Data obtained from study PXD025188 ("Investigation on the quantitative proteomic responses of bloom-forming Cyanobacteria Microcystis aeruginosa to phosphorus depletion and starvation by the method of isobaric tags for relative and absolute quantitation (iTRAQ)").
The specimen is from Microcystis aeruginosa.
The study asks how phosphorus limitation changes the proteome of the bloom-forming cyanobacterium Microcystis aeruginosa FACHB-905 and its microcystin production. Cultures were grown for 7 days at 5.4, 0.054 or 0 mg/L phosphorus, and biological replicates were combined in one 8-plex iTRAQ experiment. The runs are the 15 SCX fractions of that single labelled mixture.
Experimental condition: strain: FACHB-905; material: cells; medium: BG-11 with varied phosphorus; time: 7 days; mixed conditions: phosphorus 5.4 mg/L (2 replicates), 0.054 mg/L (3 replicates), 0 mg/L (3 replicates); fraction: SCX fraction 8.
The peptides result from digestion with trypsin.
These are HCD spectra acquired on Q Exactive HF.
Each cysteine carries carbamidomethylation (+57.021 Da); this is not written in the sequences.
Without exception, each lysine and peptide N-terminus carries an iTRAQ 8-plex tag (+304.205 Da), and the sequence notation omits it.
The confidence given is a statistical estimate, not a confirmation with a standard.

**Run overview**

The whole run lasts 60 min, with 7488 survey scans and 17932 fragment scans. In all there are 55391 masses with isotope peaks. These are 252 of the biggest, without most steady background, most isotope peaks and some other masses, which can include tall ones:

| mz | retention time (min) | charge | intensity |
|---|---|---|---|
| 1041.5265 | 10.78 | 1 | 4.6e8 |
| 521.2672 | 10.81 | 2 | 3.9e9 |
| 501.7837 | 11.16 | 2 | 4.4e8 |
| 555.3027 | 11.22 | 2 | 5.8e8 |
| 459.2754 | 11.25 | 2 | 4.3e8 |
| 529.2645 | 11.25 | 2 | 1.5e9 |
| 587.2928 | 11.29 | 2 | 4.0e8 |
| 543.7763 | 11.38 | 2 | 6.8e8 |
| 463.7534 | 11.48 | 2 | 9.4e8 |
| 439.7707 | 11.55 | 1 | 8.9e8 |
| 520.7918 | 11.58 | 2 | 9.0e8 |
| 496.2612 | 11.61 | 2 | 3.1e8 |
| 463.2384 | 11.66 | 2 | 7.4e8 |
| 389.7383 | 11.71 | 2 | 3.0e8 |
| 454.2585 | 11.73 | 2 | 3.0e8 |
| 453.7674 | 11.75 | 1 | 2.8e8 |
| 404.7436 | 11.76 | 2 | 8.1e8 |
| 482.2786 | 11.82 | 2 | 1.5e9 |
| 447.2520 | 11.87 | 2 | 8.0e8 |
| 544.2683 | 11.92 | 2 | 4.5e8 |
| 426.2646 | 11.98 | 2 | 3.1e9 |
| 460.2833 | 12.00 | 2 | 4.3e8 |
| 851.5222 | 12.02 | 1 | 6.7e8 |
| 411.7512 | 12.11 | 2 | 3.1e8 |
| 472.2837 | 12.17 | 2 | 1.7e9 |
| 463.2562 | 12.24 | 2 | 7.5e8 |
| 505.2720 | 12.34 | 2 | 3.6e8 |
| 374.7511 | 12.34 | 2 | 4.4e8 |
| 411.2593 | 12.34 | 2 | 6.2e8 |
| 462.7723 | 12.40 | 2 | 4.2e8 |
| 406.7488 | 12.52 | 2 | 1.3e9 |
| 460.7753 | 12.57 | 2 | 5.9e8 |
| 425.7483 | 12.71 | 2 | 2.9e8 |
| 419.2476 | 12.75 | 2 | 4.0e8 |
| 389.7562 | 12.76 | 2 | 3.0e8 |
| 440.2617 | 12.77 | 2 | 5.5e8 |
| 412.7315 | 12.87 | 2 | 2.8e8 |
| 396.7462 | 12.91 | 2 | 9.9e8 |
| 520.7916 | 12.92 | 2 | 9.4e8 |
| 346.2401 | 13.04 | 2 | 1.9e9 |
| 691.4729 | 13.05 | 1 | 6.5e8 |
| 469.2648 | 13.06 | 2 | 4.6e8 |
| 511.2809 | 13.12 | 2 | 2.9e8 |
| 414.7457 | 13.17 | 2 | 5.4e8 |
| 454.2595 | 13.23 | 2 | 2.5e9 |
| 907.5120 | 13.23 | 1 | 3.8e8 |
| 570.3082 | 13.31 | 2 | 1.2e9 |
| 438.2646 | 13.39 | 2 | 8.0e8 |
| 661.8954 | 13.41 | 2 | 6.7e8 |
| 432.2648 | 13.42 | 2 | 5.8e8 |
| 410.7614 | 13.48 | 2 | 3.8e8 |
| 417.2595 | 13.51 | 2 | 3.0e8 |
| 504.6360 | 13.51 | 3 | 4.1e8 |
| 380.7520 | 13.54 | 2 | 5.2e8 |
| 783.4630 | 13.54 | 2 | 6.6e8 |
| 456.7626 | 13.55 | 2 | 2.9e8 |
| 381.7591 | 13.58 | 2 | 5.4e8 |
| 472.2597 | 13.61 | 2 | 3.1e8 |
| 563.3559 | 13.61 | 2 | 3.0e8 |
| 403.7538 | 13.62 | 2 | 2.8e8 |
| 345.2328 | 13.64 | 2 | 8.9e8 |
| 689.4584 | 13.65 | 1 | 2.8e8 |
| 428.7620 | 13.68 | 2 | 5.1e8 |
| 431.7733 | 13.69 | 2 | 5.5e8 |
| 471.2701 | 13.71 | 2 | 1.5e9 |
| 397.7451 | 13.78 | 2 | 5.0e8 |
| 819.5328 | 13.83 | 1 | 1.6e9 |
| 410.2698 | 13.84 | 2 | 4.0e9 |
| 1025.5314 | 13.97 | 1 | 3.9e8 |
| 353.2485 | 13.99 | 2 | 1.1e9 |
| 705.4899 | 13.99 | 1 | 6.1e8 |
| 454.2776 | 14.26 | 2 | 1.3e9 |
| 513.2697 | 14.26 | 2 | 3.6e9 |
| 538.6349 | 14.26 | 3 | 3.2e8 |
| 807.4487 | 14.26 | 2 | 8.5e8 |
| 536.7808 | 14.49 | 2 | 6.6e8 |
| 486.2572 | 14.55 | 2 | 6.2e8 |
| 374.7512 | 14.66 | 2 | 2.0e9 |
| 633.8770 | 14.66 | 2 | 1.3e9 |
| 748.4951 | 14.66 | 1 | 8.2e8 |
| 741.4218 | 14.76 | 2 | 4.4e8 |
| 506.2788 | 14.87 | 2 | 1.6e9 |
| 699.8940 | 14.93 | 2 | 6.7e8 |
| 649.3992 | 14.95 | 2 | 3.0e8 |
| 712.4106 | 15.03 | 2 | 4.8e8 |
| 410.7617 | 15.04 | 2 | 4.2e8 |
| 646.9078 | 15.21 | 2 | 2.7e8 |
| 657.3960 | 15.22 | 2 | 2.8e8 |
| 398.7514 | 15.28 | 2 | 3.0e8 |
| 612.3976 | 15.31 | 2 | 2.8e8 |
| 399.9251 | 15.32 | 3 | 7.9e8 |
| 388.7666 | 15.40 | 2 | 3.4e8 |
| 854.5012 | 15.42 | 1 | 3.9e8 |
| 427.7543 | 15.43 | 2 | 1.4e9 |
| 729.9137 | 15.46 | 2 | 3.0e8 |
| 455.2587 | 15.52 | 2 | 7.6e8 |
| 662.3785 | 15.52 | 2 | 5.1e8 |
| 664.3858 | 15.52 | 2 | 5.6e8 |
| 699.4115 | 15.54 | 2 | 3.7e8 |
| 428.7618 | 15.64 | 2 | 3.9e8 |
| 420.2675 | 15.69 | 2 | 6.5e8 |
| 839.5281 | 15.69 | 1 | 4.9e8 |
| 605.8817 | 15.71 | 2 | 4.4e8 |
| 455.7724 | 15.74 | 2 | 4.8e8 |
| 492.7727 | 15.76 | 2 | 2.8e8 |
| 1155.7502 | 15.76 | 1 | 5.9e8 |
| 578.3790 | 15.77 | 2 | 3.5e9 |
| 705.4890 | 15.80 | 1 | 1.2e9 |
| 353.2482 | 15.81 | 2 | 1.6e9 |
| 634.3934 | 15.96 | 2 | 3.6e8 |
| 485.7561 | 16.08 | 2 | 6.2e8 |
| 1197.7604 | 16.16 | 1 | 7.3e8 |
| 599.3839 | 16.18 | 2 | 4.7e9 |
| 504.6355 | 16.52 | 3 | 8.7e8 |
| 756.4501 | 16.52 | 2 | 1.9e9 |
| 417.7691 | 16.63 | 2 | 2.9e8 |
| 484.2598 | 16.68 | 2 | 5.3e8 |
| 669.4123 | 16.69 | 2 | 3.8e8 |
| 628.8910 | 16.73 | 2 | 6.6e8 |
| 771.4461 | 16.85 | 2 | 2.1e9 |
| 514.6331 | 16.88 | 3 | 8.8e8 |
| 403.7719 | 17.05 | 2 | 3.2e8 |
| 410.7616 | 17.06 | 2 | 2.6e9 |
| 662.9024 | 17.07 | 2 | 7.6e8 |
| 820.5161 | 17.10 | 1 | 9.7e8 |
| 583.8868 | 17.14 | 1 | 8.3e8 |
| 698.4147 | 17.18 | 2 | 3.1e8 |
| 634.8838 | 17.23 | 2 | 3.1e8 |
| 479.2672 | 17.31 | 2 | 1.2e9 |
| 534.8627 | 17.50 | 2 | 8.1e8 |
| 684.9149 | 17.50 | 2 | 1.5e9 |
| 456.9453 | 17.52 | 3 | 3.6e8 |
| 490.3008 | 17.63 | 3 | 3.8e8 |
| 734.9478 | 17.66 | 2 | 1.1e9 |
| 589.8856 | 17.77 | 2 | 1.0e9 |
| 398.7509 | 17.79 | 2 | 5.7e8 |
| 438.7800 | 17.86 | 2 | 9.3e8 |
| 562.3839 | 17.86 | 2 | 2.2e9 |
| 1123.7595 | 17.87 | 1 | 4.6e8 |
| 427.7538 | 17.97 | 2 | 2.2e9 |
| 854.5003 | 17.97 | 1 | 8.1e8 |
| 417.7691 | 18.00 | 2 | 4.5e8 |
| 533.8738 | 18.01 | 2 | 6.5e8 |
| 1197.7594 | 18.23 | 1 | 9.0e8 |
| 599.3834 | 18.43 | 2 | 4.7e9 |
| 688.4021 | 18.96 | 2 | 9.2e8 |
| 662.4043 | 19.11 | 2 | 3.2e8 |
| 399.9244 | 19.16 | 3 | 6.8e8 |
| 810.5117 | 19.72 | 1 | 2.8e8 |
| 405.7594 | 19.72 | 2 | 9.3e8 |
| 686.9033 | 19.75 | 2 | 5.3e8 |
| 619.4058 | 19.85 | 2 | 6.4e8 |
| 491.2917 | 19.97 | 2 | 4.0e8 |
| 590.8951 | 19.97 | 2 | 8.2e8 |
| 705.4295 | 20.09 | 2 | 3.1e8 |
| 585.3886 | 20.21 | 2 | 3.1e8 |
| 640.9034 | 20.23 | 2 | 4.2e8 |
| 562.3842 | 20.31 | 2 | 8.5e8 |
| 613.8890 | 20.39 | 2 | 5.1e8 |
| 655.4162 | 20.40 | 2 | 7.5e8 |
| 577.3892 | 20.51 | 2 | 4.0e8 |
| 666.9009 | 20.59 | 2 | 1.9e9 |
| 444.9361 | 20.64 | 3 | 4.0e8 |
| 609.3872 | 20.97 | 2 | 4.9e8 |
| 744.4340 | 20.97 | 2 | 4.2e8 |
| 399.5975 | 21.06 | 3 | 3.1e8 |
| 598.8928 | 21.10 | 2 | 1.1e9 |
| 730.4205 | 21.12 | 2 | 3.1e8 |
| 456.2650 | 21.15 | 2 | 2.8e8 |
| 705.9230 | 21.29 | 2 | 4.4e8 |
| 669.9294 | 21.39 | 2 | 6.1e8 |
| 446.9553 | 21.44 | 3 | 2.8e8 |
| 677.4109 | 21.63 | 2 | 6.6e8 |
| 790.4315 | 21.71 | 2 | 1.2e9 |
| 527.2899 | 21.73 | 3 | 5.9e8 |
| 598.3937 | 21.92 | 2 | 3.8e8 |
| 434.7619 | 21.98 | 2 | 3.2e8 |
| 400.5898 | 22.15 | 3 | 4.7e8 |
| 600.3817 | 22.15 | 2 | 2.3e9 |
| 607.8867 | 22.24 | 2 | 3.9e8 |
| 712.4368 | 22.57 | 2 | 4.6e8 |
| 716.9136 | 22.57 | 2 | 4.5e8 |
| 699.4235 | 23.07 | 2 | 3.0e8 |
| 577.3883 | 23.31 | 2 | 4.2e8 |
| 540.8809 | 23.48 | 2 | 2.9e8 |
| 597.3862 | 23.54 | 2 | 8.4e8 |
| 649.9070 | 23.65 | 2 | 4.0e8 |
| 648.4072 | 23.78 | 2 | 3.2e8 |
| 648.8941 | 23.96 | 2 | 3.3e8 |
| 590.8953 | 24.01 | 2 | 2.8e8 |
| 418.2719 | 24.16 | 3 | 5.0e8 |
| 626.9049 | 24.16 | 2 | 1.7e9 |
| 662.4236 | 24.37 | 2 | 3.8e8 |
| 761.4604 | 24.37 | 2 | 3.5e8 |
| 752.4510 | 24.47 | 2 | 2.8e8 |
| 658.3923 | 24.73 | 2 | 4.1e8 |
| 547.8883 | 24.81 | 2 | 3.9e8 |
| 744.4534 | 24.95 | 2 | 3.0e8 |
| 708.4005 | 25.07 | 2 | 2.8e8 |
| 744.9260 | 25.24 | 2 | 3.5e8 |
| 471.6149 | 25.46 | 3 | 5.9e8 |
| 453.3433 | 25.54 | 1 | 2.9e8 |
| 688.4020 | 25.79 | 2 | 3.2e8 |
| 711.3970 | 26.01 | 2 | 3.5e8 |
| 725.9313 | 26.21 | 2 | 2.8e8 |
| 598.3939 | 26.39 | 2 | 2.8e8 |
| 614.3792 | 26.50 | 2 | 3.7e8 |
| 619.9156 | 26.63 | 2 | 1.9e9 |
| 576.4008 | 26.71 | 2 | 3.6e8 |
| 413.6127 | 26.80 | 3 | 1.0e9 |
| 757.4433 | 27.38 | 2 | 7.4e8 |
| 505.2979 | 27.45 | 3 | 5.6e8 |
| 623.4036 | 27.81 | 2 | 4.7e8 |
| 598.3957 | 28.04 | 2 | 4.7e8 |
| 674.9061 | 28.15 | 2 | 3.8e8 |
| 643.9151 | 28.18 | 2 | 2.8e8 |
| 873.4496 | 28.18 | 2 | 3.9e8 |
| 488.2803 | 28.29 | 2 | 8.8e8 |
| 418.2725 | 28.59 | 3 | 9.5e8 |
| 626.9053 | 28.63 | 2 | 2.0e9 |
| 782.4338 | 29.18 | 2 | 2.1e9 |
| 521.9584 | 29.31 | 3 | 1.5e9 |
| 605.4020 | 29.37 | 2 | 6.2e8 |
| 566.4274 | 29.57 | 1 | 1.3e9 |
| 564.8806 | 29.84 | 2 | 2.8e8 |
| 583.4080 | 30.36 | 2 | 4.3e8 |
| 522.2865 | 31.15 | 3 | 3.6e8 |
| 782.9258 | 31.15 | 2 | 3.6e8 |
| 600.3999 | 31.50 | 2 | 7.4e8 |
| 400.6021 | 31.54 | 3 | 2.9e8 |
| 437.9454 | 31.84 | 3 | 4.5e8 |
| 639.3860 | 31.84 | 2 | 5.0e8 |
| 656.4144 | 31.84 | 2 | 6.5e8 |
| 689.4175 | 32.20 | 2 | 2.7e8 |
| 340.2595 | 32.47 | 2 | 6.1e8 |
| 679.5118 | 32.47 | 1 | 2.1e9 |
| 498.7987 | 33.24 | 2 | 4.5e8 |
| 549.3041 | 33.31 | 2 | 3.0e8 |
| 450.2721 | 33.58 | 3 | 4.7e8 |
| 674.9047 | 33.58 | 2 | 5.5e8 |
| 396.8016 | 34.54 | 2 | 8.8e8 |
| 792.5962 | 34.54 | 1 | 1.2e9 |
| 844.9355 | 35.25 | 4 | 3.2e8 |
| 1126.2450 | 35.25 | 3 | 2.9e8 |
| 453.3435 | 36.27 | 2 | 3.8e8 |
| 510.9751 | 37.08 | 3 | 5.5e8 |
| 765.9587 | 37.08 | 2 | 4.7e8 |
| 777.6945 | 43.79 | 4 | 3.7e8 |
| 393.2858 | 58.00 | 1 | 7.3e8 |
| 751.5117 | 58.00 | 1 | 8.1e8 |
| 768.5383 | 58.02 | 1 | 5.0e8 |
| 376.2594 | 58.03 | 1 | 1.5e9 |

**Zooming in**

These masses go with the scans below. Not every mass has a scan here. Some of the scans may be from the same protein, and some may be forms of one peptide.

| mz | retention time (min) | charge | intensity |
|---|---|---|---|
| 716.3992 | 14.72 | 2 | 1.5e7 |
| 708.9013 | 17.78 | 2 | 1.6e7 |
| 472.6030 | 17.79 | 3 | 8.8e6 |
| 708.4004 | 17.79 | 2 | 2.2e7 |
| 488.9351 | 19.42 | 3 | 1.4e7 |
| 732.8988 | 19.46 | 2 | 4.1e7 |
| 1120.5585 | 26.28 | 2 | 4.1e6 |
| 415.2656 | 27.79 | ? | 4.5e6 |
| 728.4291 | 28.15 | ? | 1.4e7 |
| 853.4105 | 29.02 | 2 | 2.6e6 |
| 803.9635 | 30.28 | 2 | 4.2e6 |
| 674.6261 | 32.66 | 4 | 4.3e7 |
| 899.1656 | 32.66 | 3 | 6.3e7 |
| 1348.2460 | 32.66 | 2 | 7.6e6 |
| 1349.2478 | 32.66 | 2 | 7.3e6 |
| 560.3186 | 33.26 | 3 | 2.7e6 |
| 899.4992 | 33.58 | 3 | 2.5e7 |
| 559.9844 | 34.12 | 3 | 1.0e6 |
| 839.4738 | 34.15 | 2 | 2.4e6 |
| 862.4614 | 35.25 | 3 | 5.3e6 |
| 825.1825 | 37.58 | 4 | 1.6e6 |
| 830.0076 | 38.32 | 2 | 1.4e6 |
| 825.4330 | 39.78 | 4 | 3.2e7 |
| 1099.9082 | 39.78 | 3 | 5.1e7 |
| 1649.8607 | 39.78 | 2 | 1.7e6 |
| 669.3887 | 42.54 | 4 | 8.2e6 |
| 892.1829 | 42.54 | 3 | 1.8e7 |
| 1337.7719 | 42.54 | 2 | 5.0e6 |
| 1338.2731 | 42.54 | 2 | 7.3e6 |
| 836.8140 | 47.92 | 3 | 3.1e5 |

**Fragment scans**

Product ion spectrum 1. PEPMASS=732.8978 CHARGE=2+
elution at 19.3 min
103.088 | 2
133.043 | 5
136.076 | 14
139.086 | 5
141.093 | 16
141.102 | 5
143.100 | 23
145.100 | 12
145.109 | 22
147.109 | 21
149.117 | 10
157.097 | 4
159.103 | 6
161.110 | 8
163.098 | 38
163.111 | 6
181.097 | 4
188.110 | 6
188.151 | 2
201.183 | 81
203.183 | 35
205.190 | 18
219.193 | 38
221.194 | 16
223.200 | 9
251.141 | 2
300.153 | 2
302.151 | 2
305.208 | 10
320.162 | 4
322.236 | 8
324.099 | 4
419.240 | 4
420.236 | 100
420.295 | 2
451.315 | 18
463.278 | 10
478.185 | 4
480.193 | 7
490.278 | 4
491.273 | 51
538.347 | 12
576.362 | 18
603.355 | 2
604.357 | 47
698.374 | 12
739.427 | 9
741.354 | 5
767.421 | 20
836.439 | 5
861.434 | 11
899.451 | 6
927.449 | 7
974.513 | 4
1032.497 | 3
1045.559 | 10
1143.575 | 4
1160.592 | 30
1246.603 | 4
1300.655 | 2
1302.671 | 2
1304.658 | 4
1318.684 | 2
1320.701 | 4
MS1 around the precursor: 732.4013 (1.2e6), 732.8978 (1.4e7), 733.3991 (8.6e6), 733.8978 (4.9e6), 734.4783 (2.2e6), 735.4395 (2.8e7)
Interpreted peaks: 420.236 = b1; 491.273 = b2; 604.357 = b3; 767.421 = b4; 451.315 = y1; 576.362 = a3; 136.076 = imm Y; 538.347 = y2; 698.374 = y3; 861.434 = y4; 463.278 = a2; 1045.559 = y6; 305.208 = whole tag; 739.427 = a4; 927.449 = b5; 899.451 = a5; 133.043 = imm C(cam); 974.513 = y5
Peptide: DALYCSK [0.99]

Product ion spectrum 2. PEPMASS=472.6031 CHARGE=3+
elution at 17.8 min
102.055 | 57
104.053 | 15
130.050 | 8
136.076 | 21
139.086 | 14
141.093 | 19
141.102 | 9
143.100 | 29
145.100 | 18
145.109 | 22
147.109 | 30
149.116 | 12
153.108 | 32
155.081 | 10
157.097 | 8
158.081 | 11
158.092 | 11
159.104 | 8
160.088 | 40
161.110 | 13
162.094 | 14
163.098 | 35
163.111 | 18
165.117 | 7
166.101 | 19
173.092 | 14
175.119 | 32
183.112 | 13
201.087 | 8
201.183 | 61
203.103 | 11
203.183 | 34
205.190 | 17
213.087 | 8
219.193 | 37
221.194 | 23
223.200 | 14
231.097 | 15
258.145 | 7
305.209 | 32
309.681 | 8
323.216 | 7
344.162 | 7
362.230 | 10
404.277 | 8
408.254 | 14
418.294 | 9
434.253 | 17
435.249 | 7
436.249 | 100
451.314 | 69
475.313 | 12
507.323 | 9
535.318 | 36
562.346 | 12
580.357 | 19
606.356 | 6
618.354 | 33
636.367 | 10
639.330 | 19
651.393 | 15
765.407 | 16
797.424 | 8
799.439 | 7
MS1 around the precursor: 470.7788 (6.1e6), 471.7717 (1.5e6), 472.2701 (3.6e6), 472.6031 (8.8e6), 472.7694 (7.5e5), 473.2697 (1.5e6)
Interpreted peaks: 436.249 = b1; 451.314 = y1; 102.055 = imm E; 535.318 = b2; 618.354 = b3-H2O; 305.209 = whole tag; 580.357 = y2; 765.407 = b4; 104.053 = imm M; 651.393 = y3; 408.254 = a1; 562.346 = y2-H2O; 636.367 = b3; 507.323 = a2
Peptide: MVTEAEK [0.98]

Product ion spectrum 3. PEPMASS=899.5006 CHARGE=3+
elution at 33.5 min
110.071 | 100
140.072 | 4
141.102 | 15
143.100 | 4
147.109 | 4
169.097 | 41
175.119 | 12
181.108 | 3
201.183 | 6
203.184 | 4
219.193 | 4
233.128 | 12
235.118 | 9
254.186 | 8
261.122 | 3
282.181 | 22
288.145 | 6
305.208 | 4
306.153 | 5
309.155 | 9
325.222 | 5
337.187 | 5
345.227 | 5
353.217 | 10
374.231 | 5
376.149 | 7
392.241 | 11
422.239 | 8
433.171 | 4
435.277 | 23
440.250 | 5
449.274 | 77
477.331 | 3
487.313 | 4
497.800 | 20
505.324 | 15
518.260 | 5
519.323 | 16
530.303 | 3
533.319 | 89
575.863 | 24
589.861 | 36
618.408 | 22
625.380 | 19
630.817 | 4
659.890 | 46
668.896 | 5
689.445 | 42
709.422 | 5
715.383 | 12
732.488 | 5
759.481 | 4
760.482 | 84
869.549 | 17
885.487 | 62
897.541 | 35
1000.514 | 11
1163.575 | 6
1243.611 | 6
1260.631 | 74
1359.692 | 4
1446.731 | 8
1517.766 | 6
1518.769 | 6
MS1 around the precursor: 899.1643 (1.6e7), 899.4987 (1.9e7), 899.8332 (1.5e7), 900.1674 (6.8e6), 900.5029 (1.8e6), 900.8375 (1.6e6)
Interpreted peaks: 110.071 = imm H; 533.319 = b8²⁺; 760.482 = b5; 449.274 = b6²⁺; 1260.631 = y11; 885.487 = y8; 659.890 = b11-H2O²⁺; 689.445 = b4; 169.097 = int(PA); 589.861 = b9²⁺; 897.541 = b6; 618.408 = b3; 282.181 = int(PAI); 497.800 = b7²⁺; 625.380 = b10²⁺; 869.549 = a6; 505.324 = b2; 141.102 = int(PA-CO); 715.383 = y6; 175.119 = y1; 233.128 = int(PY-CO); 392.241 = b1; 1000.514 = y9; 353.217 = int(PAIA); 235.118 = int(HP); 1446.731 = y13; 376.149 = int(PYN[Deamidated]); 1518.769 = y14+i; 1163.575 = y10; 1243.611 = y11-NH3; 1517.766 = y14; 668.896 = b11²⁺; 732.488 = a5; 709.422 = b12-H2O²⁺; 440.250 = int(PAIAS); 306.153 = int(AHP); 1359.692 = y12; 305.208 = whole tag; 433.171 = int(PYN[Deamidated]G); 487.313 = b2-H2O; 630.817 = y11²⁺; 530.303 = y4; 477.331 = a2; 261.122 = int(PY)
Peptide: SLLAAHPAIASVPYN[Deamidated]GLGQQQVR with an M+1 precursor [0.90]

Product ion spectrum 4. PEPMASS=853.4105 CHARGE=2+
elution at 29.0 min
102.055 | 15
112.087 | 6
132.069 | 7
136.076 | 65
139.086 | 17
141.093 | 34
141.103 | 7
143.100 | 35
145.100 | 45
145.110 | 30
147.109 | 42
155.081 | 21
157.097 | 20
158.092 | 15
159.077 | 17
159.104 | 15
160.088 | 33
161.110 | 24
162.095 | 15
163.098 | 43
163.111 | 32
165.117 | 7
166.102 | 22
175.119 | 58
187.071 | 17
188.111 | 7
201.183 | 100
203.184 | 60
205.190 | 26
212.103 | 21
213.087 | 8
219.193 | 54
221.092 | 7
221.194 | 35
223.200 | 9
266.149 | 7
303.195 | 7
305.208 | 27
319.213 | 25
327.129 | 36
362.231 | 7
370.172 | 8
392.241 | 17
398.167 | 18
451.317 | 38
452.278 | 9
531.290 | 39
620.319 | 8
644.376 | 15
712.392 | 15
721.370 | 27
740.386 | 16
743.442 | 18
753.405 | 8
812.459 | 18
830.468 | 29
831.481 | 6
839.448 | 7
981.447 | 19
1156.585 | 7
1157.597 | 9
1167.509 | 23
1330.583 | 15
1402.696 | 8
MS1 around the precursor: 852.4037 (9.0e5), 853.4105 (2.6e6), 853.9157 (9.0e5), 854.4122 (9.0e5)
Interpreted peaks: 136.076 = imm Y; 175.119 = y1; 721.370 = y6; 1167.509 = y10; 981.447 = y8; 1330.583 = y11; 158.092 = y1-NH3; 102.055 = imm E; 620.319 = y5; 112.087 = imm R-NH3
Peptide: AYGEEMTATCLR [0.85]

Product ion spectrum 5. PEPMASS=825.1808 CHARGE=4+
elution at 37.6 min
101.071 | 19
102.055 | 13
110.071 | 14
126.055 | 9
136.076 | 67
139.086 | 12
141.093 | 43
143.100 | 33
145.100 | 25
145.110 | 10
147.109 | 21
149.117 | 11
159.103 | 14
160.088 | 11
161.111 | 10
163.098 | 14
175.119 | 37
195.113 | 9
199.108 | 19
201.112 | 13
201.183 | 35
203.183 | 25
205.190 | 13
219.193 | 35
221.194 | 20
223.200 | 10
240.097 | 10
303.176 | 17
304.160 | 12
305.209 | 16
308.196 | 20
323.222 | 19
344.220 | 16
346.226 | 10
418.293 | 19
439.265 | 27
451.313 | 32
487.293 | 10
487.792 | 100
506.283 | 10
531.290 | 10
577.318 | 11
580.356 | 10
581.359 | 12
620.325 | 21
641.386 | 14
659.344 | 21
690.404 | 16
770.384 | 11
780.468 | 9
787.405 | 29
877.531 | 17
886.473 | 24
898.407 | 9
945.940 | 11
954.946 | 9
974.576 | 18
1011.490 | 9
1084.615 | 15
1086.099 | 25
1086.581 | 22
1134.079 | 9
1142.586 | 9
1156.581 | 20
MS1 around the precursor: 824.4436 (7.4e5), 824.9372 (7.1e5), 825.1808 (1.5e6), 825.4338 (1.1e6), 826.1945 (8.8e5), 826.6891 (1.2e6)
Interpreted peaks: 136.076 = imm Y; 175.119 = y1; 787.405 = y6; 886.473 = y7; 620.325 = b3; 659.344 = y5; 1156.581 = b17²⁺; 101.071 = imm Q; 305.209 = whole tag; 102.055 = imm E; 304.160 = y2; 770.384 = y6-NH3; 531.290 = y4; 506.283 = b2
Peptide: SNNYETLYILRPDLGEEVVQQQVER with an M+1 precursor [0.90]

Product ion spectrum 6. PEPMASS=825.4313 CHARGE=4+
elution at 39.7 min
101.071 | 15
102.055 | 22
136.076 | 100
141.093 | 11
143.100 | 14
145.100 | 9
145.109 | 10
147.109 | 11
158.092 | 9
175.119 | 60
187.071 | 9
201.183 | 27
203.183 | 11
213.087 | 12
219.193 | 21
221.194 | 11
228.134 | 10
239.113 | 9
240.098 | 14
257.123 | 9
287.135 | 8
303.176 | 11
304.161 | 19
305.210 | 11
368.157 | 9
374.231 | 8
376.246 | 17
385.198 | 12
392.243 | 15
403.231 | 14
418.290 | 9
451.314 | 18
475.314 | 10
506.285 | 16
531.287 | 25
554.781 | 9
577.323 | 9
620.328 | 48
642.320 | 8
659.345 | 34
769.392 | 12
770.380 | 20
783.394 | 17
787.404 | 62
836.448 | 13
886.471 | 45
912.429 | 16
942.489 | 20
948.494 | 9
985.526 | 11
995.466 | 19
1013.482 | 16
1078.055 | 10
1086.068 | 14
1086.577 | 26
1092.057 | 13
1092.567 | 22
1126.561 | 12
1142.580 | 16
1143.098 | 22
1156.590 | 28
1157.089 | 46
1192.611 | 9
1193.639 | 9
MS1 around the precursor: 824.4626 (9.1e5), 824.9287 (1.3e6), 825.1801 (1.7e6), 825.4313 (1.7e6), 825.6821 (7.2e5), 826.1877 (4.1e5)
Interpreted peaks: 136.076 = imm Y; 787.404 = y6; 175.119 = y1; 620.328 = b3; 1157.089 = b17²⁺+i; 886.471 = y7; 659.345 = y5; 1156.590 = b17²⁺; 1086.577 = y18²⁺+i; 531.287 = y4; 1092.567 = b16²⁺+i; 102.055 = imm E; 942.489 = b13²⁺; 770.380 = y6-NH3; 995.466 = b6-H2O; 304.161 = y2; 783.394 = b4; 1013.482 = b6; 912.429 = b5; 506.285 = b2; 101.071 = imm Q; 392.243 = b1; 403.231 = y3; 1086.068 = y18²⁺; 1092.057 = b16²⁺; 836.448 = b11²⁺; 1126.561 = b7; 769.392 = y6-H2O; 385.198 = y6-H2O²⁺; 213.087 = int(PD); 305.210 = whole tag; 985.526 = y8; 228.134 = int(VQ); 257.123 = int(QQ); 158.092 = y1-NH3; 187.071 = int(GE); 287.135 = y2-NH3; 642.320 = y5-NH3
Peptide: SNNYETLYILRPDLGEEVVQQQVER with an M+2 precursor [0.99]

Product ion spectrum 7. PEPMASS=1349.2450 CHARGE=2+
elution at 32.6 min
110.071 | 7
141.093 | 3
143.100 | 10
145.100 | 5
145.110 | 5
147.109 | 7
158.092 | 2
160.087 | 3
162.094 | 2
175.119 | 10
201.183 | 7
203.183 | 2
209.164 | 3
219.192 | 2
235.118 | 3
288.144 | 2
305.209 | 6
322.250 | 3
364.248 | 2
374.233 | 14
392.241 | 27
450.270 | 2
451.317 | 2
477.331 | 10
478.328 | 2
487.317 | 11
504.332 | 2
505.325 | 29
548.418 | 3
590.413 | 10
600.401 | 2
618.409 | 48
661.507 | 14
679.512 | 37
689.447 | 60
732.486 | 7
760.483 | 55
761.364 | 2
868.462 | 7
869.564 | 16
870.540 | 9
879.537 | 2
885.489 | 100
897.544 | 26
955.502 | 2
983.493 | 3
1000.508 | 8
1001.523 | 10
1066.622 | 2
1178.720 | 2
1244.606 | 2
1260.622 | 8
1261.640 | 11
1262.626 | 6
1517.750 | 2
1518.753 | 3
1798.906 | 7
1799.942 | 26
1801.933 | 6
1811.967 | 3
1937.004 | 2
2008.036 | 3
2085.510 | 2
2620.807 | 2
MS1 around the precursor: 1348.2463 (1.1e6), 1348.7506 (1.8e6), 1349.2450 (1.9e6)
Interpreted peaks: 885.489 = y8; 689.447 = b4; 760.483 = b5; 618.409 = b3; 505.325 = b2; 392.241 = b1; 897.544 = b6; 487.317 = b2-H2O; 590.413 = a3; 175.119 = y1; 477.331 = a2; 1000.508 = y9; 1260.622 = y11; 110.071 = imm H; 868.462 = y8-NH3; 1798.906 = y17; 732.486 = a5; 305.209 = whole tag; 235.118 = int(HP); 983.493 = y9-NH3; 1518.753 = y14+i; 600.401 = b3-H2O; 1517.750 = y14; 1178.720 = b9; 879.537 = b6-H2O; 158.092 = y1-NH3; 364.248 = a1
Peptide: SLLAAHPAIASVPYN[Deamidated]GLGQQQVR with an M+2 precursor [0.90]

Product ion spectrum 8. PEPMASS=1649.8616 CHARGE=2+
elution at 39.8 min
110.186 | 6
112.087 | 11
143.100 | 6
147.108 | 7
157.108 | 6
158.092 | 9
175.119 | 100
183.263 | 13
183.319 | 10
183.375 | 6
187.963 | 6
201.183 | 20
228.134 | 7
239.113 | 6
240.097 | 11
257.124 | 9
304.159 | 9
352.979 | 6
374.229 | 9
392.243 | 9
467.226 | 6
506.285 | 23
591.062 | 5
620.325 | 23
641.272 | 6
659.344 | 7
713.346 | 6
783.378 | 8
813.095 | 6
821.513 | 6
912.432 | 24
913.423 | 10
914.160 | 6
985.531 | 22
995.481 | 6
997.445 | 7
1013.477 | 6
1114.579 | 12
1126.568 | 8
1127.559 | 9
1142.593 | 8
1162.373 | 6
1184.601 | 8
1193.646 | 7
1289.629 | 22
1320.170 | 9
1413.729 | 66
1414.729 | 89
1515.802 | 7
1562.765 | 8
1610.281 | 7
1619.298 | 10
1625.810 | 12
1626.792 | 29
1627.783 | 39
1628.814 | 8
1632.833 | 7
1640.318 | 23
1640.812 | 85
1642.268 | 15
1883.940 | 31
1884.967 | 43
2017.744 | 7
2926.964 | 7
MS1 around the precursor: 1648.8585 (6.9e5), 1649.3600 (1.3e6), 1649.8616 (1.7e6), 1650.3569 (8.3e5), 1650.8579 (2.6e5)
Interpreted peaks: 175.119 = y1; 1414.729 = y12+i; 1640.812 = precursor-NH3²⁺+i; 1413.729 = y12; 1883.940 = b13; 912.432 = b5; 1640.318 = precursor-NH3²⁺; 506.285 = b2; 620.325 = b3; 1289.629 = b8; 985.531 = y8; 1625.810 = y14; 1114.579 = y9; 112.087 = imm R-NH3; 392.243 = b1; 158.092 = y1-NH3; 304.159 = y2; 1142.593 = y19²⁺; 783.378 = b4; 1126.568 = b7; 1515.802 = b10; 659.344 = y5; 641.272 = int(PDLGEE); 995.481 = b6-H2O; 1013.477 = b6; 157.108 = y1-H2O
Peptide: SNNYETLYILRPDLGEEVVQQQVER with an M+2 precursor [0.99]

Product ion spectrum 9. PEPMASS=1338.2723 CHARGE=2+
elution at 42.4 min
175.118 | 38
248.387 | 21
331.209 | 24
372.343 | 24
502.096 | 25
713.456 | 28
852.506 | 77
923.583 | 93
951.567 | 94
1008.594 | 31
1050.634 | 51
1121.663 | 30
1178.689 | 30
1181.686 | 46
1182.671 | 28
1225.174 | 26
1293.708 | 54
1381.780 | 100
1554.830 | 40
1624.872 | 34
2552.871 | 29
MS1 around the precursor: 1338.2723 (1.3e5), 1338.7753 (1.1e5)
Interpreted peaks: 1381.780 = y13; 951.567 = b6; 852.506 = b5; 1293.708 = b10; 1050.634 = b7; 1181.686 = y11; 175.118 = y1; 1624.872 = y16; 1121.663 = b8; 1178.689 = b9; 713.456 = y7; 331.209 = y3
Peptide: LITYGVVAGDVTPIEEIGLVGVR with an M+1 precursor [0.90]

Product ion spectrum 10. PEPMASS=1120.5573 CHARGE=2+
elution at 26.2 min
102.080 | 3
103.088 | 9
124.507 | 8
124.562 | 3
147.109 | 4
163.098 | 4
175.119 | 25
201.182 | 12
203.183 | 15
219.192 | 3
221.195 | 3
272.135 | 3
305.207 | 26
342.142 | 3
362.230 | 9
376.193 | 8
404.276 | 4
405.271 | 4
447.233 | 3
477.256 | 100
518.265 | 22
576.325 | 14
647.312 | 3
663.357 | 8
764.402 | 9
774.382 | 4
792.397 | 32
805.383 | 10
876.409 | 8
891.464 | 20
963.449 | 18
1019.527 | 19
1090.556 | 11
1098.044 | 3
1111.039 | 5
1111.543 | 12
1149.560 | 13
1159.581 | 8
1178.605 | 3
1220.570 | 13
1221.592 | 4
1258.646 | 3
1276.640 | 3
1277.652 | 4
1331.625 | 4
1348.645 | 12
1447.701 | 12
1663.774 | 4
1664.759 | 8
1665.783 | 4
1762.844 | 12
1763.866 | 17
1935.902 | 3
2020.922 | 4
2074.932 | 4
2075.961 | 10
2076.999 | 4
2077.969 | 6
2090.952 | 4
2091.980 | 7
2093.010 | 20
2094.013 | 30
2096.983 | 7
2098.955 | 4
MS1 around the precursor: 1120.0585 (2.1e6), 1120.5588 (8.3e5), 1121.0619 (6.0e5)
Interpreted peaks: 477.256 = b2; 792.397 = b5; 175.119 = y1; 518.265 = y5; 891.464 = b6; 1019.527 = b7; 963.449 = y10; 576.325 = b3; 1149.560 = y12; 1220.570 = y13; 1111.543 = precursor-NH3²⁺; 1447.701 = y15; 1762.844 = y18; 1348.645 = y14; 1090.556 = b8; 805.383 = y8; 764.402 = a5; 362.230 = b1; 376.193 = y3; 876.409 = y9; 1159.581 = b9-H2O; 663.357 = b4; 1111.039 = precursor-H2O²⁺; 1331.625 = y14-NH3; 1663.774 = y17; 774.382 = b5-H2O; 1277.652 = b10+i; 447.233 = y4; 272.135 = y2-NH3; 1276.640 = b10; 647.312 = y6; 1258.646 = b10-H2O
Peptide: GDVSEVQASVSAGTEAASNR with an M+1 precursor [0.99]

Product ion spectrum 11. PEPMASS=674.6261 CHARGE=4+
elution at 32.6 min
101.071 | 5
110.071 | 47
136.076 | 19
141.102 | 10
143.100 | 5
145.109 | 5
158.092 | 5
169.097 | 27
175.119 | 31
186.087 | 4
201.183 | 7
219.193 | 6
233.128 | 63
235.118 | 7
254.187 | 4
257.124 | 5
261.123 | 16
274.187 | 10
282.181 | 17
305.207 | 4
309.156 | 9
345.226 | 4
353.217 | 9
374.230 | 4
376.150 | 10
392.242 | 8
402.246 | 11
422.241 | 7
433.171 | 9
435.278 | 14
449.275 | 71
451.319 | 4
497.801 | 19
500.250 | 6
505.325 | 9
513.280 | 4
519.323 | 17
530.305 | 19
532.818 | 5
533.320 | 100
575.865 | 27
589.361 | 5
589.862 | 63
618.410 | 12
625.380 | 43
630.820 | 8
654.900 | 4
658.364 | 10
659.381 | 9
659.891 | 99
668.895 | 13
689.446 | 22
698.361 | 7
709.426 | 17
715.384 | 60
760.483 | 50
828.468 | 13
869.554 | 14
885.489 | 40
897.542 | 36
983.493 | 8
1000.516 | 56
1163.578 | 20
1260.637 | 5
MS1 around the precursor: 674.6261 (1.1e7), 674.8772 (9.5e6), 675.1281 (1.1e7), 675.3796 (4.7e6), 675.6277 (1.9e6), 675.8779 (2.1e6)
Interpreted peaks: 533.320 = b8²⁺; 659.891 = b11-H2O²⁺; 449.275 = b6²⁺; 233.128 = int(PY-CO); 589.862 = b9²⁺; 715.384 = y6; 1000.516 = y9; 760.483 = b5; 110.071 = imm H; 625.380 = b10²⁺; 885.489 = y8; 897.542 = b6; 175.119 = y1; 169.097 = int(PA); 689.446 = b4; 1163.578 = y10; 530.305 = y4; 136.076 = imm Y; 497.801 = b7²⁺; 282.181 = int(PAI); 709.426 = b12-H2O²⁺; 261.123 = int(PY); 869.554 = a6; 828.468 = y7; 668.895 = b11²⁺; 618.410 = b3; 402.246 = y3; 658.364 = y5; 274.187 = y2; 141.102 = int(PA-CO); 376.150 = int(PYN[Deamidated]); 505.325 = b2; 433.171 = int(PYN[Deamidated]G); 353.217 = int(PAIA); 392.242 = b1; 983.493 = y9-NH3; 630.820 = y11²⁺; 698.361 = y6-NH3; 235.118 = int(HP); 101.071 = imm Q; 1260.637 = y11; 158.092 = y1-NH3; 257.124 = int(QQ); 513.280 = y4-NH3; 186.087 = int(GQ)
Peptide: SLLAAHPAIASVPYN[Deamidated]GLGQQQVR [0.90]

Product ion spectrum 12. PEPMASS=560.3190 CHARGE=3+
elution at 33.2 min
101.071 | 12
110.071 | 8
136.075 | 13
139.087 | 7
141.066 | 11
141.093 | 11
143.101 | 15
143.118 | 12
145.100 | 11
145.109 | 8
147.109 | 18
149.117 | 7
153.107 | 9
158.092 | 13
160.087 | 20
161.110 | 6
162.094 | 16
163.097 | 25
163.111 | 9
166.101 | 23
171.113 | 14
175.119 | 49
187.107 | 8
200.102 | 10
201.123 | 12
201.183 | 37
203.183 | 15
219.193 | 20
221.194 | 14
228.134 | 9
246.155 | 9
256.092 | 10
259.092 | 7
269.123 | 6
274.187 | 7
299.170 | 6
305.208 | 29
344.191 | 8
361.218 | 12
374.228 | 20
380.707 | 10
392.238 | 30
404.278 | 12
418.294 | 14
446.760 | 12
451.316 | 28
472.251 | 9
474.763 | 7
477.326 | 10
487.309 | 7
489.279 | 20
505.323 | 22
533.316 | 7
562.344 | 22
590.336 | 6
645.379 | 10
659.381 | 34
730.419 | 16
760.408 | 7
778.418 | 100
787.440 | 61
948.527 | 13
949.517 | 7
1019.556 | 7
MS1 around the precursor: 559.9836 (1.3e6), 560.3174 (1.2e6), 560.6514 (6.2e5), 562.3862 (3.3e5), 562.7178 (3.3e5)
Interpreted peaks: 778.418 = b5; 787.440 = y8; 175.119 = y1; 659.381 = y6; 392.238 = b1; 505.323 = b2; 562.344 = b3; 489.279 = y4; 730.419 = y7; 171.113 = int(LG); 948.527 = b7; 158.092 = y1-NH3; 361.218 = y3; 101.071 = imm Q; 143.118 = int(LG-CO); 200.102 = int(AQ); 477.326 = a2; 645.379 = b4-H2O; 472.251 = y4-NH3; 228.134 = int(GAV); 344.191 = y3-NH3; 187.107 = int(SV); 274.187 = y2; 760.408 = b5-H2O; 487.309 = b2-H2O; 1019.556 = b8; 299.170 = int(VAQ)
Peptide: SLGTDIGAVAQSVR with an M+1 precursor [0.99]

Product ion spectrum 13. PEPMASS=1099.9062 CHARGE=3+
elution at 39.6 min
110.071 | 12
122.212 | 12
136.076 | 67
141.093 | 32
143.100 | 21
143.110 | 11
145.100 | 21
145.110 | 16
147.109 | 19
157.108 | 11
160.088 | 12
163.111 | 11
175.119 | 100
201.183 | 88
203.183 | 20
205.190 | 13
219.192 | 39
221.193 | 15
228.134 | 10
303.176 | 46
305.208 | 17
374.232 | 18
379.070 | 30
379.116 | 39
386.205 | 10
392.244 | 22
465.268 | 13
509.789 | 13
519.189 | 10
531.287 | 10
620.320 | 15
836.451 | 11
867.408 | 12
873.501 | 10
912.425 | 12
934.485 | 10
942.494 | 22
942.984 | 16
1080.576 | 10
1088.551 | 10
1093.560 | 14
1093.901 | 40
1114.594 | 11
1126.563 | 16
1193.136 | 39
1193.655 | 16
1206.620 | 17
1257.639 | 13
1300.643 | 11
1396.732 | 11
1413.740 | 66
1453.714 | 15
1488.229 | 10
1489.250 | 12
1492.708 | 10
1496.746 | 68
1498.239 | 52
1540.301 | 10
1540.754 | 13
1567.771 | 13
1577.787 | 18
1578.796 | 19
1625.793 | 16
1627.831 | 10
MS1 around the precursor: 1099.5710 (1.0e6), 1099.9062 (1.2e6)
Interpreted peaks: 175.119 = y1; 136.076 = imm Y; 1413.740 = y12; 1093.901 = precursor-NH3³⁺; 1193.136 = y20²⁺; 392.244 = b1; 942.494 = b13²⁺; 1126.563 = b7; 1625.793 = y14; 620.320 = b3; 1093.560 = precursor-H2O³⁺; 1257.639 = y21²⁺; 912.425 = b5; 1300.643 = y11; 1114.594 = y9; 157.108 = y1-H2O; 1396.732 = y12-NH3; 836.451 = b11²⁺; 386.205 = y3-NH3; 531.287 = y4
Peptide: SNNYETLYILRPDLGEEVVQQQVER with an M+1 precursor [0.90]

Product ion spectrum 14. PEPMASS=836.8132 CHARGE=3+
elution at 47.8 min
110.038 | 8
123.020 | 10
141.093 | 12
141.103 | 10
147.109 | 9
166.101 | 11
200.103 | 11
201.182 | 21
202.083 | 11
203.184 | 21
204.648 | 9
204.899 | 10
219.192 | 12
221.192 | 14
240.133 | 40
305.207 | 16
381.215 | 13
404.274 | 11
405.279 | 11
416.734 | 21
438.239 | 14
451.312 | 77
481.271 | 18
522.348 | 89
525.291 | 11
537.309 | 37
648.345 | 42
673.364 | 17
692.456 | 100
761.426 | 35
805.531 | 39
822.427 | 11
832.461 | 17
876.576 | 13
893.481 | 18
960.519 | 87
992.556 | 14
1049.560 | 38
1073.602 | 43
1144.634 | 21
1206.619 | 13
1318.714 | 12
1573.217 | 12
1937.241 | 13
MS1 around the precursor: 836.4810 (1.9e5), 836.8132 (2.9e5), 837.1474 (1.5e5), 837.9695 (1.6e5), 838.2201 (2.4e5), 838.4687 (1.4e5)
Interpreted peaks: 692.456 = y4; 522.348 = y2; 960.519 = b6; 451.312 = y1; 1073.602 = b7; 648.345 = b3; 805.531 = y5; 761.426 = b4; 1144.634 = b8; 832.461 = b5; 305.207 = whole tag; 876.576 = y6; 404.274 = b1; 200.103 = int(AQ)
Peptide: VEDIAQIANSSAQALGIAK with an M+1 precursor [0.98]

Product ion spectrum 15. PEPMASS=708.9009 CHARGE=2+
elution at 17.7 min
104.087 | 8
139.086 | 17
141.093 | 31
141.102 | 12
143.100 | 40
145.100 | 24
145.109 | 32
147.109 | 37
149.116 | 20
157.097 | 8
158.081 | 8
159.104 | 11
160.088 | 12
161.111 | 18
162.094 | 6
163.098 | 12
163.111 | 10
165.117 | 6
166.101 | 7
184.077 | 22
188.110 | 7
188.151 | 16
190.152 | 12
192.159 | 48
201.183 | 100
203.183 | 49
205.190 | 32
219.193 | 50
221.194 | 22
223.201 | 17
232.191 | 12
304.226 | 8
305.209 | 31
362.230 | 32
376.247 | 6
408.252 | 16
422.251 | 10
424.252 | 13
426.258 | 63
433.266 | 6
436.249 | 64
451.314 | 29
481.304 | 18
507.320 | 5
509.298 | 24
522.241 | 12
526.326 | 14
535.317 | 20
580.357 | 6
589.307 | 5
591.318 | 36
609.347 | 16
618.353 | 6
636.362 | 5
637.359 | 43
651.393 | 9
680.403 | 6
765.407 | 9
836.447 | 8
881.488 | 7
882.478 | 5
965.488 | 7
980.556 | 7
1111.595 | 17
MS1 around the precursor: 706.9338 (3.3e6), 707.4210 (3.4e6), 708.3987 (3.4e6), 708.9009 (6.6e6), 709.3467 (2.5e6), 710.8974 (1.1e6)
Interpreted peaks: 436.249 = b1; 305.209 = whole tag; 451.314 = y1; 535.317 = b2; 408.252 = a1; 651.393 = y3; 765.407 = b4; 836.447 = b5; 965.488 = b6; 881.488 = y5; 980.556 = y6; 580.357 = y2; 618.353 = b3-H2O; 636.362 = b3; 507.320 = a2
Peptide: MVTEAEK with an M+1 precursor [0.99]

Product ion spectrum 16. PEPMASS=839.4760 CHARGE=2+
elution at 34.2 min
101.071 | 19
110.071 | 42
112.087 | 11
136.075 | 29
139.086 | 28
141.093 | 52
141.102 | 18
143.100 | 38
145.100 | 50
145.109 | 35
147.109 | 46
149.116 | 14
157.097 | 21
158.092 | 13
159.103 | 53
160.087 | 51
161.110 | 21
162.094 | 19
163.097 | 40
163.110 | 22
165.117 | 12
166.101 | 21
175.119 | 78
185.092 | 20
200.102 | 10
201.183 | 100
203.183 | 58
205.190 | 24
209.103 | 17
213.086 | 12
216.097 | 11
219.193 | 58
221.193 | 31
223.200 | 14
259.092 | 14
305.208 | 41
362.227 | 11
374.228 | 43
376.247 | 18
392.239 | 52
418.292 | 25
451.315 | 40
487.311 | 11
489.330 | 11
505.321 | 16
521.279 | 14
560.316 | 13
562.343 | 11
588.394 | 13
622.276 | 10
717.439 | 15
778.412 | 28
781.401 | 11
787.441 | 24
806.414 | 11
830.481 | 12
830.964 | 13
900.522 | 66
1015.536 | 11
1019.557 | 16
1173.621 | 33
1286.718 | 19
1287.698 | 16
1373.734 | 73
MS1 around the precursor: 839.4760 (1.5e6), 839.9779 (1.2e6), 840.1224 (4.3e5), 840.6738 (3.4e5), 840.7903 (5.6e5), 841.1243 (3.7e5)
Interpreted peaks: 175.119 = y1; 900.522 = y9; 392.239 = b1; 305.208 = whole tag; 1173.621 = y12; 778.412 = b5; 787.441 = y8; 101.071 = imm Q; 1286.718 = y13; 505.321 = b2; 1019.557 = b8; 830.964 = precursor-NH3²⁺; 560.316 = y5; 158.092 = y1-NH3; 830.481 = precursor-H2O²⁺; 562.343 = b3; 487.311 = b2-H2O; 112.087 = imm R-NH3; 1015.536 = y10
Peptide: SLGTDIGAVAQSVR [0.95]

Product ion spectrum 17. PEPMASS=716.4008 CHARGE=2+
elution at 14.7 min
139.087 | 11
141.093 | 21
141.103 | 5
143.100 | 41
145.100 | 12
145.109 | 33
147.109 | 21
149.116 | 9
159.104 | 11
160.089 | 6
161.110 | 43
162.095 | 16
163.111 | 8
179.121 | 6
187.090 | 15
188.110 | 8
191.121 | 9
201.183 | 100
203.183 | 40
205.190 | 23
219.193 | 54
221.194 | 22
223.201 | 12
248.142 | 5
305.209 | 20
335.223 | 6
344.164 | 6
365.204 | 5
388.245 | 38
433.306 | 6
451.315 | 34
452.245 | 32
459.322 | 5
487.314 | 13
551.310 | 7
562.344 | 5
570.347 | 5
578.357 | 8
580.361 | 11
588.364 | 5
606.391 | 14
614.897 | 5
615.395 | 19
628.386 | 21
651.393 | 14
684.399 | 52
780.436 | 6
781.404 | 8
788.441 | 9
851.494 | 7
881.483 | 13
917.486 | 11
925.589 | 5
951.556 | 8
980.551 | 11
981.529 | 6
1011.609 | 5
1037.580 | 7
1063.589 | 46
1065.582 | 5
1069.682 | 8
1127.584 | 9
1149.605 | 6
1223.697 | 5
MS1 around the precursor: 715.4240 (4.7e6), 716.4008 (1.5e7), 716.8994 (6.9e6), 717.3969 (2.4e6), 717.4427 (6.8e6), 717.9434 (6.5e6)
Compared with scan 2, the neutral mass is about 16.00 Da heavier. Shared peaks include scan 2's y1, y2 and y3. Shifted by that mass: that scan's b1 to 452.245, b2 to 551.310, b4 to 781.404.
Interpreted peaks: 684.399 = precursor-CH4SO²⁺; 451.315 = y1; 452.245 = b1; 305.209 = whole tag; 651.393 = y3; 487.314 = b2-CH4SO; 881.483 = y5; 917.486 = b6-CH4SO; 580.361 = y2; 980.551 = y6; 788.441 = b5-CH4SO; 781.404 = b4; 551.310 = b2; 780.436 = y4; 433.306 = y1-H2O; 588.364 = b3-CH4SO; 562.344 = y2-H2O
Peptide: M[Oxidation]VTEAEK [0.90]

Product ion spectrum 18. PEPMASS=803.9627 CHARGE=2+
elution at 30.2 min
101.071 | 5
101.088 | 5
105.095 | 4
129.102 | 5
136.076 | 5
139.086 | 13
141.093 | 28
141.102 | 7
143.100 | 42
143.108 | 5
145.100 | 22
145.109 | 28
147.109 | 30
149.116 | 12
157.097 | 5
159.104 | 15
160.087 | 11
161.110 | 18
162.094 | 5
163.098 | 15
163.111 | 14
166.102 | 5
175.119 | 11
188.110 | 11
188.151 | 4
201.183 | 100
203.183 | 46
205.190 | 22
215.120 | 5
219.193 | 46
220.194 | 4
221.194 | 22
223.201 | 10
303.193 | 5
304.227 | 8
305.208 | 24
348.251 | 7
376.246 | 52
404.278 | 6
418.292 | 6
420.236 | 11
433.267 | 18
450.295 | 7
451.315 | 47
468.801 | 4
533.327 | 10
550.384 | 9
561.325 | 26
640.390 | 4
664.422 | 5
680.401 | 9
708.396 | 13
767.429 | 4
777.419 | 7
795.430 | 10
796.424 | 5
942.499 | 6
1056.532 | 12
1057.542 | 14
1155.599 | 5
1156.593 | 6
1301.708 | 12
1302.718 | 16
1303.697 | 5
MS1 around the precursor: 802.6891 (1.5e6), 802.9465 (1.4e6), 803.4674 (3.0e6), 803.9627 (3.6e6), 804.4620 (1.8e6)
Interpreted peaks: 376.246 = b1; 451.315 = y1; 561.325 = b3; 305.208 = whole tag; 433.267 = b2; 1057.542 = b7+i; 708.396 = b4; 1056.532 = b7; 795.430 = b5; 533.327 = a3; 550.384 = y2; 680.401 = a4; 348.251 = a1; 777.419 = b5-H2O; 942.499 = b6; 1156.593 = b8+i; 664.422 = y3; 1155.599 = b8; 101.071 = imm Q; 767.429 = a5
Peptide: AGQFSFNVK with an M+1 precursor [0.99]

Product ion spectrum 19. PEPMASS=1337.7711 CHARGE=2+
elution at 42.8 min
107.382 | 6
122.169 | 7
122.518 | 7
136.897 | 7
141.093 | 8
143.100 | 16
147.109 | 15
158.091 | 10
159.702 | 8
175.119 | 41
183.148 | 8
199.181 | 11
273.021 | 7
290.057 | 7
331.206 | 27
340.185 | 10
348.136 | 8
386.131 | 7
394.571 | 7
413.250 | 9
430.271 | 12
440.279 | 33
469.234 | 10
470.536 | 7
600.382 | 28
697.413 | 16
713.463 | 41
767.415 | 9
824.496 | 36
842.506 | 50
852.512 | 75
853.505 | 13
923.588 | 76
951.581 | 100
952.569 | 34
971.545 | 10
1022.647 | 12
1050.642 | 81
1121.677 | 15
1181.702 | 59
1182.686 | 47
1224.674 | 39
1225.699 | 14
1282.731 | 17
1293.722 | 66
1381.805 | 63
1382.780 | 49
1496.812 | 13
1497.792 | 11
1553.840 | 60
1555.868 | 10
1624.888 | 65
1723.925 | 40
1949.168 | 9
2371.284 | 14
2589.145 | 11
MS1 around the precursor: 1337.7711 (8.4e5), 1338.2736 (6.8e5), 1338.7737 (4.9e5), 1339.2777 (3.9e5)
Interpreted peaks: 951.581 = b6; 1050.642 = b7; 923.588 = a6; 852.512 = b5; 1293.722 = b10; 1624.888 = y16; 1381.805 = y13; 1553.840 = y15; 1181.702 = y11; 842.506 = y8; 175.119 = y1; 713.463 = y7; 1723.925 = y17; 824.496 = y8-H2O; 600.382 = y6; 331.206 = y3; 1282.731 = y12; 1121.677 = b8; 1496.812 = y14; 430.271 = y4; 1022.647 = a7; 971.545 = y9; 340.185 = int(PIE); 158.091 = y1-NH3; 413.250 = y4-NH3
Peptide: LITYGVVAGDVTPIEEIGLVGVR [0.99]

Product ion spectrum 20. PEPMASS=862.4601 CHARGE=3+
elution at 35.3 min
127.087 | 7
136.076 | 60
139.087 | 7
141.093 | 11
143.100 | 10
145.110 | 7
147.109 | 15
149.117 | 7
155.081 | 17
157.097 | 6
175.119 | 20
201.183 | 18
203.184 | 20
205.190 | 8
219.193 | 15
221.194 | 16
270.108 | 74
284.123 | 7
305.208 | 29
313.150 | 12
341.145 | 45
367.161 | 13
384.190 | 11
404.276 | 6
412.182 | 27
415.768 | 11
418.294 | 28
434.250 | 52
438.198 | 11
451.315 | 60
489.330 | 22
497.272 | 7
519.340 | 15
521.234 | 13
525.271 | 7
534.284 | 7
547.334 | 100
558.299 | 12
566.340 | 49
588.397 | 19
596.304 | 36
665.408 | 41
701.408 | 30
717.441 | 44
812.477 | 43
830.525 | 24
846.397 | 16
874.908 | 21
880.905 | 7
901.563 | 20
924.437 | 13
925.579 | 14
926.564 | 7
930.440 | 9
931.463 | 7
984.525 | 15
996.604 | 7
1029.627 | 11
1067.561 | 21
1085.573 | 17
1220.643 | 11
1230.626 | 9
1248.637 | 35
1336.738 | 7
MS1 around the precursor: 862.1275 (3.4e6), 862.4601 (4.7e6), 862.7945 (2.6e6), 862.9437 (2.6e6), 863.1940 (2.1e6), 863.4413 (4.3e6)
Interpreted peaks: 547.334 = b2; 270.108 = int(PGD); 136.076 = imm Y; 451.315 = y1; 434.250 = b1; 566.340 = y2; 341.145 = int(GPGE); 812.477 = y4; 665.408 = y3; 1248.637 = b9; 701.408 = b4; 412.182 = int(PGDAA); 1067.561 = b8-H2O; 1085.573 = b8; 155.081 = int(PG); 984.525 = b7; 519.340 = a2; 438.198 = int(PGPGE); 1220.643 = a9; 1230.626 = b9-H2O; 1336.738 = y10; 127.087 = int(PG-CO); 284.123 = int(PGE); 996.604 = y6
Peptide: ELPGPGETYPGDAALFVN[Deamidated]K with an M+1 precursor [0.75]

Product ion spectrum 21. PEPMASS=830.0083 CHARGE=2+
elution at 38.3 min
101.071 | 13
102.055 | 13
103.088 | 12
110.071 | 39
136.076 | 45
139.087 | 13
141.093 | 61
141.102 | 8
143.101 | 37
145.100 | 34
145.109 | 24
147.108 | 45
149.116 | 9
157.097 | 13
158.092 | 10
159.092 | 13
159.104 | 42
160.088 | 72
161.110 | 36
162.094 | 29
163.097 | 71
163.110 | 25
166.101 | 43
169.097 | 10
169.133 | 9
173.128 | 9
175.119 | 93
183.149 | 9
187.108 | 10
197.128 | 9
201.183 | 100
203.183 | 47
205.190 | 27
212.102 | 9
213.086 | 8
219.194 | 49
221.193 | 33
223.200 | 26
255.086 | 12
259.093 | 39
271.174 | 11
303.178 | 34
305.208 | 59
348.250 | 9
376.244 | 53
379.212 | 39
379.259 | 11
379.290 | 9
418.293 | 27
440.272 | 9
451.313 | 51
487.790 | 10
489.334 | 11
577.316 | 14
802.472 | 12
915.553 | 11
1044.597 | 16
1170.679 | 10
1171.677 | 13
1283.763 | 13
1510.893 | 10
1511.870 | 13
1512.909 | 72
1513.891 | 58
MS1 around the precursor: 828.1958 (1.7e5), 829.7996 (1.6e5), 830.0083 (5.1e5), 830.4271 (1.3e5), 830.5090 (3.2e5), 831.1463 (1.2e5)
Interpreted peaks: 175.119 = y1; 1044.597 = b8; 101.071 = imm Q; 1283.763 = y12; 102.055 = imm E; 1171.677 = y11+i; 802.472 = b6; 915.553 = b7; 489.334 = b2; 271.174 = y2-NH3; 158.092 = y1-NH3; 1170.679 = y11; 348.250 = a1
Peptide: ALQGAGLEITLIR [0.85]

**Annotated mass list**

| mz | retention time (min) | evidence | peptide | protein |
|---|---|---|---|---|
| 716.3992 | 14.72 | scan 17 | M[Oxidation]VTEAEK | gdhA |
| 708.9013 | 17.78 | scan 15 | MVTEAEK with an M+1 precursor | gdhA |
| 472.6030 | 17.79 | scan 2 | MVTEAEK | gdhA |
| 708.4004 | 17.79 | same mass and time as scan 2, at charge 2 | MVTEAEK | gdhA |
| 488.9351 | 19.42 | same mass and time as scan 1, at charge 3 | DALYCSK | 6-phosphogluconate dehydrogenase, decarboxylating (B0JV10) |
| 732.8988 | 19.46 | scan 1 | DALYCSK | 6-phosphogluconate dehydrogenase, decarboxylating (B0JV10) |
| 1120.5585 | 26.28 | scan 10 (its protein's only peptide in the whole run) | GDVSEVQASVSAGTEAASNR with an M+1 precursor | ccmK1 (rests on one peptide) |
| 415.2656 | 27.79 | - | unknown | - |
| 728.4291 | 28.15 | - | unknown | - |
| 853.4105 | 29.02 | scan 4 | AYGEEMTATCLR | apcA |
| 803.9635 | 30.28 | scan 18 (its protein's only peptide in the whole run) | AGQFSFNVK with an M+1 precursor | uvrA (rests on one peptide) |
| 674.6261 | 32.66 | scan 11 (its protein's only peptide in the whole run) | SLLAAHPAIASVPYN[Deamidated]GLGQQQVR | Putative modulator of DNA gyrase (B0JMA6) (rests on one peptide) |
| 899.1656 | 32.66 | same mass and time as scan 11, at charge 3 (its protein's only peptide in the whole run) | SLLAAHPAIASVPYN[Deamidated]GLGQQQVR | Putative modulator of DNA gyrase (B0JMA6) (rests on one peptide) |
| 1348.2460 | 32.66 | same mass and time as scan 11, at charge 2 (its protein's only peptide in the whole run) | SLLAAHPAIASVPYN[Deamidated]GLGQQQVR | Putative modulator of DNA gyrase (B0JMA6) (rests on one peptide) |
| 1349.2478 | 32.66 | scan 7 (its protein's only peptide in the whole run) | SLLAAHPAIASVPYN[Deamidated]GLGQQQVR with an M+2 precursor | Putative modulator of DNA gyrase (B0JMA6) (rests on one peptide) |
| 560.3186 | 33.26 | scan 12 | SLGTDIGAVAQSVR with an M+1 precursor | apcA |
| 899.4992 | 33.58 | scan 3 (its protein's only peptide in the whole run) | SLLAAHPAIASVPYN[Deamidated]GLGQQQVR with an M+1 precursor | Putative modulator of DNA gyrase (B0JMA6) (rests on one peptide) |
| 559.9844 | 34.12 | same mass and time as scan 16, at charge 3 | SLGTDIGAVAQSVR | apcA |
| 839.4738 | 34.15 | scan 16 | SLGTDIGAVAQSVR | apcA |
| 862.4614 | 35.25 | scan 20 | ELPGPGETYPGDAALFVN[Deamidated]K with an M+1 precursor (uncertain) | 6-phosphogluconate dehydrogenase, decarboxylating (B0JV10), if the peptide is right |
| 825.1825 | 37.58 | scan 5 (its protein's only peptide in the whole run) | SNNYETLYILRPDLGEEVVQQQVER with an M+1 precursor | rpsF (rests on one peptide) |
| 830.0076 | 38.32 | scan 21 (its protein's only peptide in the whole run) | ALQGAGLEITLIR | rpsK (rests on one peptide) |
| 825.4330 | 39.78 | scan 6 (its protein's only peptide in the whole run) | SNNYETLYILRPDLGEEVVQQQVER with an M+2 precursor | rpsF (rests on one peptide) |
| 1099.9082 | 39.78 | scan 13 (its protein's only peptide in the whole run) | SNNYETLYILRPDLGEEVVQQQVER with an M+1 precursor | rpsF (rests on one peptide) |
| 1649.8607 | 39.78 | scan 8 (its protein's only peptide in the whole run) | SNNYETLYILRPDLGEEVVQQQVER with an M+2 precursor | rpsF (rests on one peptide) |
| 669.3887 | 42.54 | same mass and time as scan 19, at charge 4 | LITYGVVAGDVTPIEEIGLVGVR | apcA |
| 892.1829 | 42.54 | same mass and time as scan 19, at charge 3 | LITYGVVAGDVTPIEEIGLVGVR | apcA |
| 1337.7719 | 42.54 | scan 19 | LITYGVVAGDVTPIEEIGLVGVR | apcA |
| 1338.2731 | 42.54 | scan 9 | LITYGVVAGDVTPIEEIGLVGVR with an M+1 precursor | apcA |
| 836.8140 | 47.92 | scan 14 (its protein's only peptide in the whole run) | VEDIAQIANSSAQALGIAK with an M+1 precursor | Putative modulator of DNA gyrase (B0JMA6) (rests on one peptide) |

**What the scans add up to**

- Scans 3, 7, 11 and 14: 2 peptides of Putative modulator of DNA gyrase (MAE_33690, B0JMA6). These scans cover residues 4-22 and 133-155 of its 447 residues.
- Scans 4, 9, 12, 16 and 19: 3 peptides of Allophycocyanin alpha chain (apcA, B0JRU9). These scans cover residues 72-83, 91-113 and 118-131 of its 161 residues.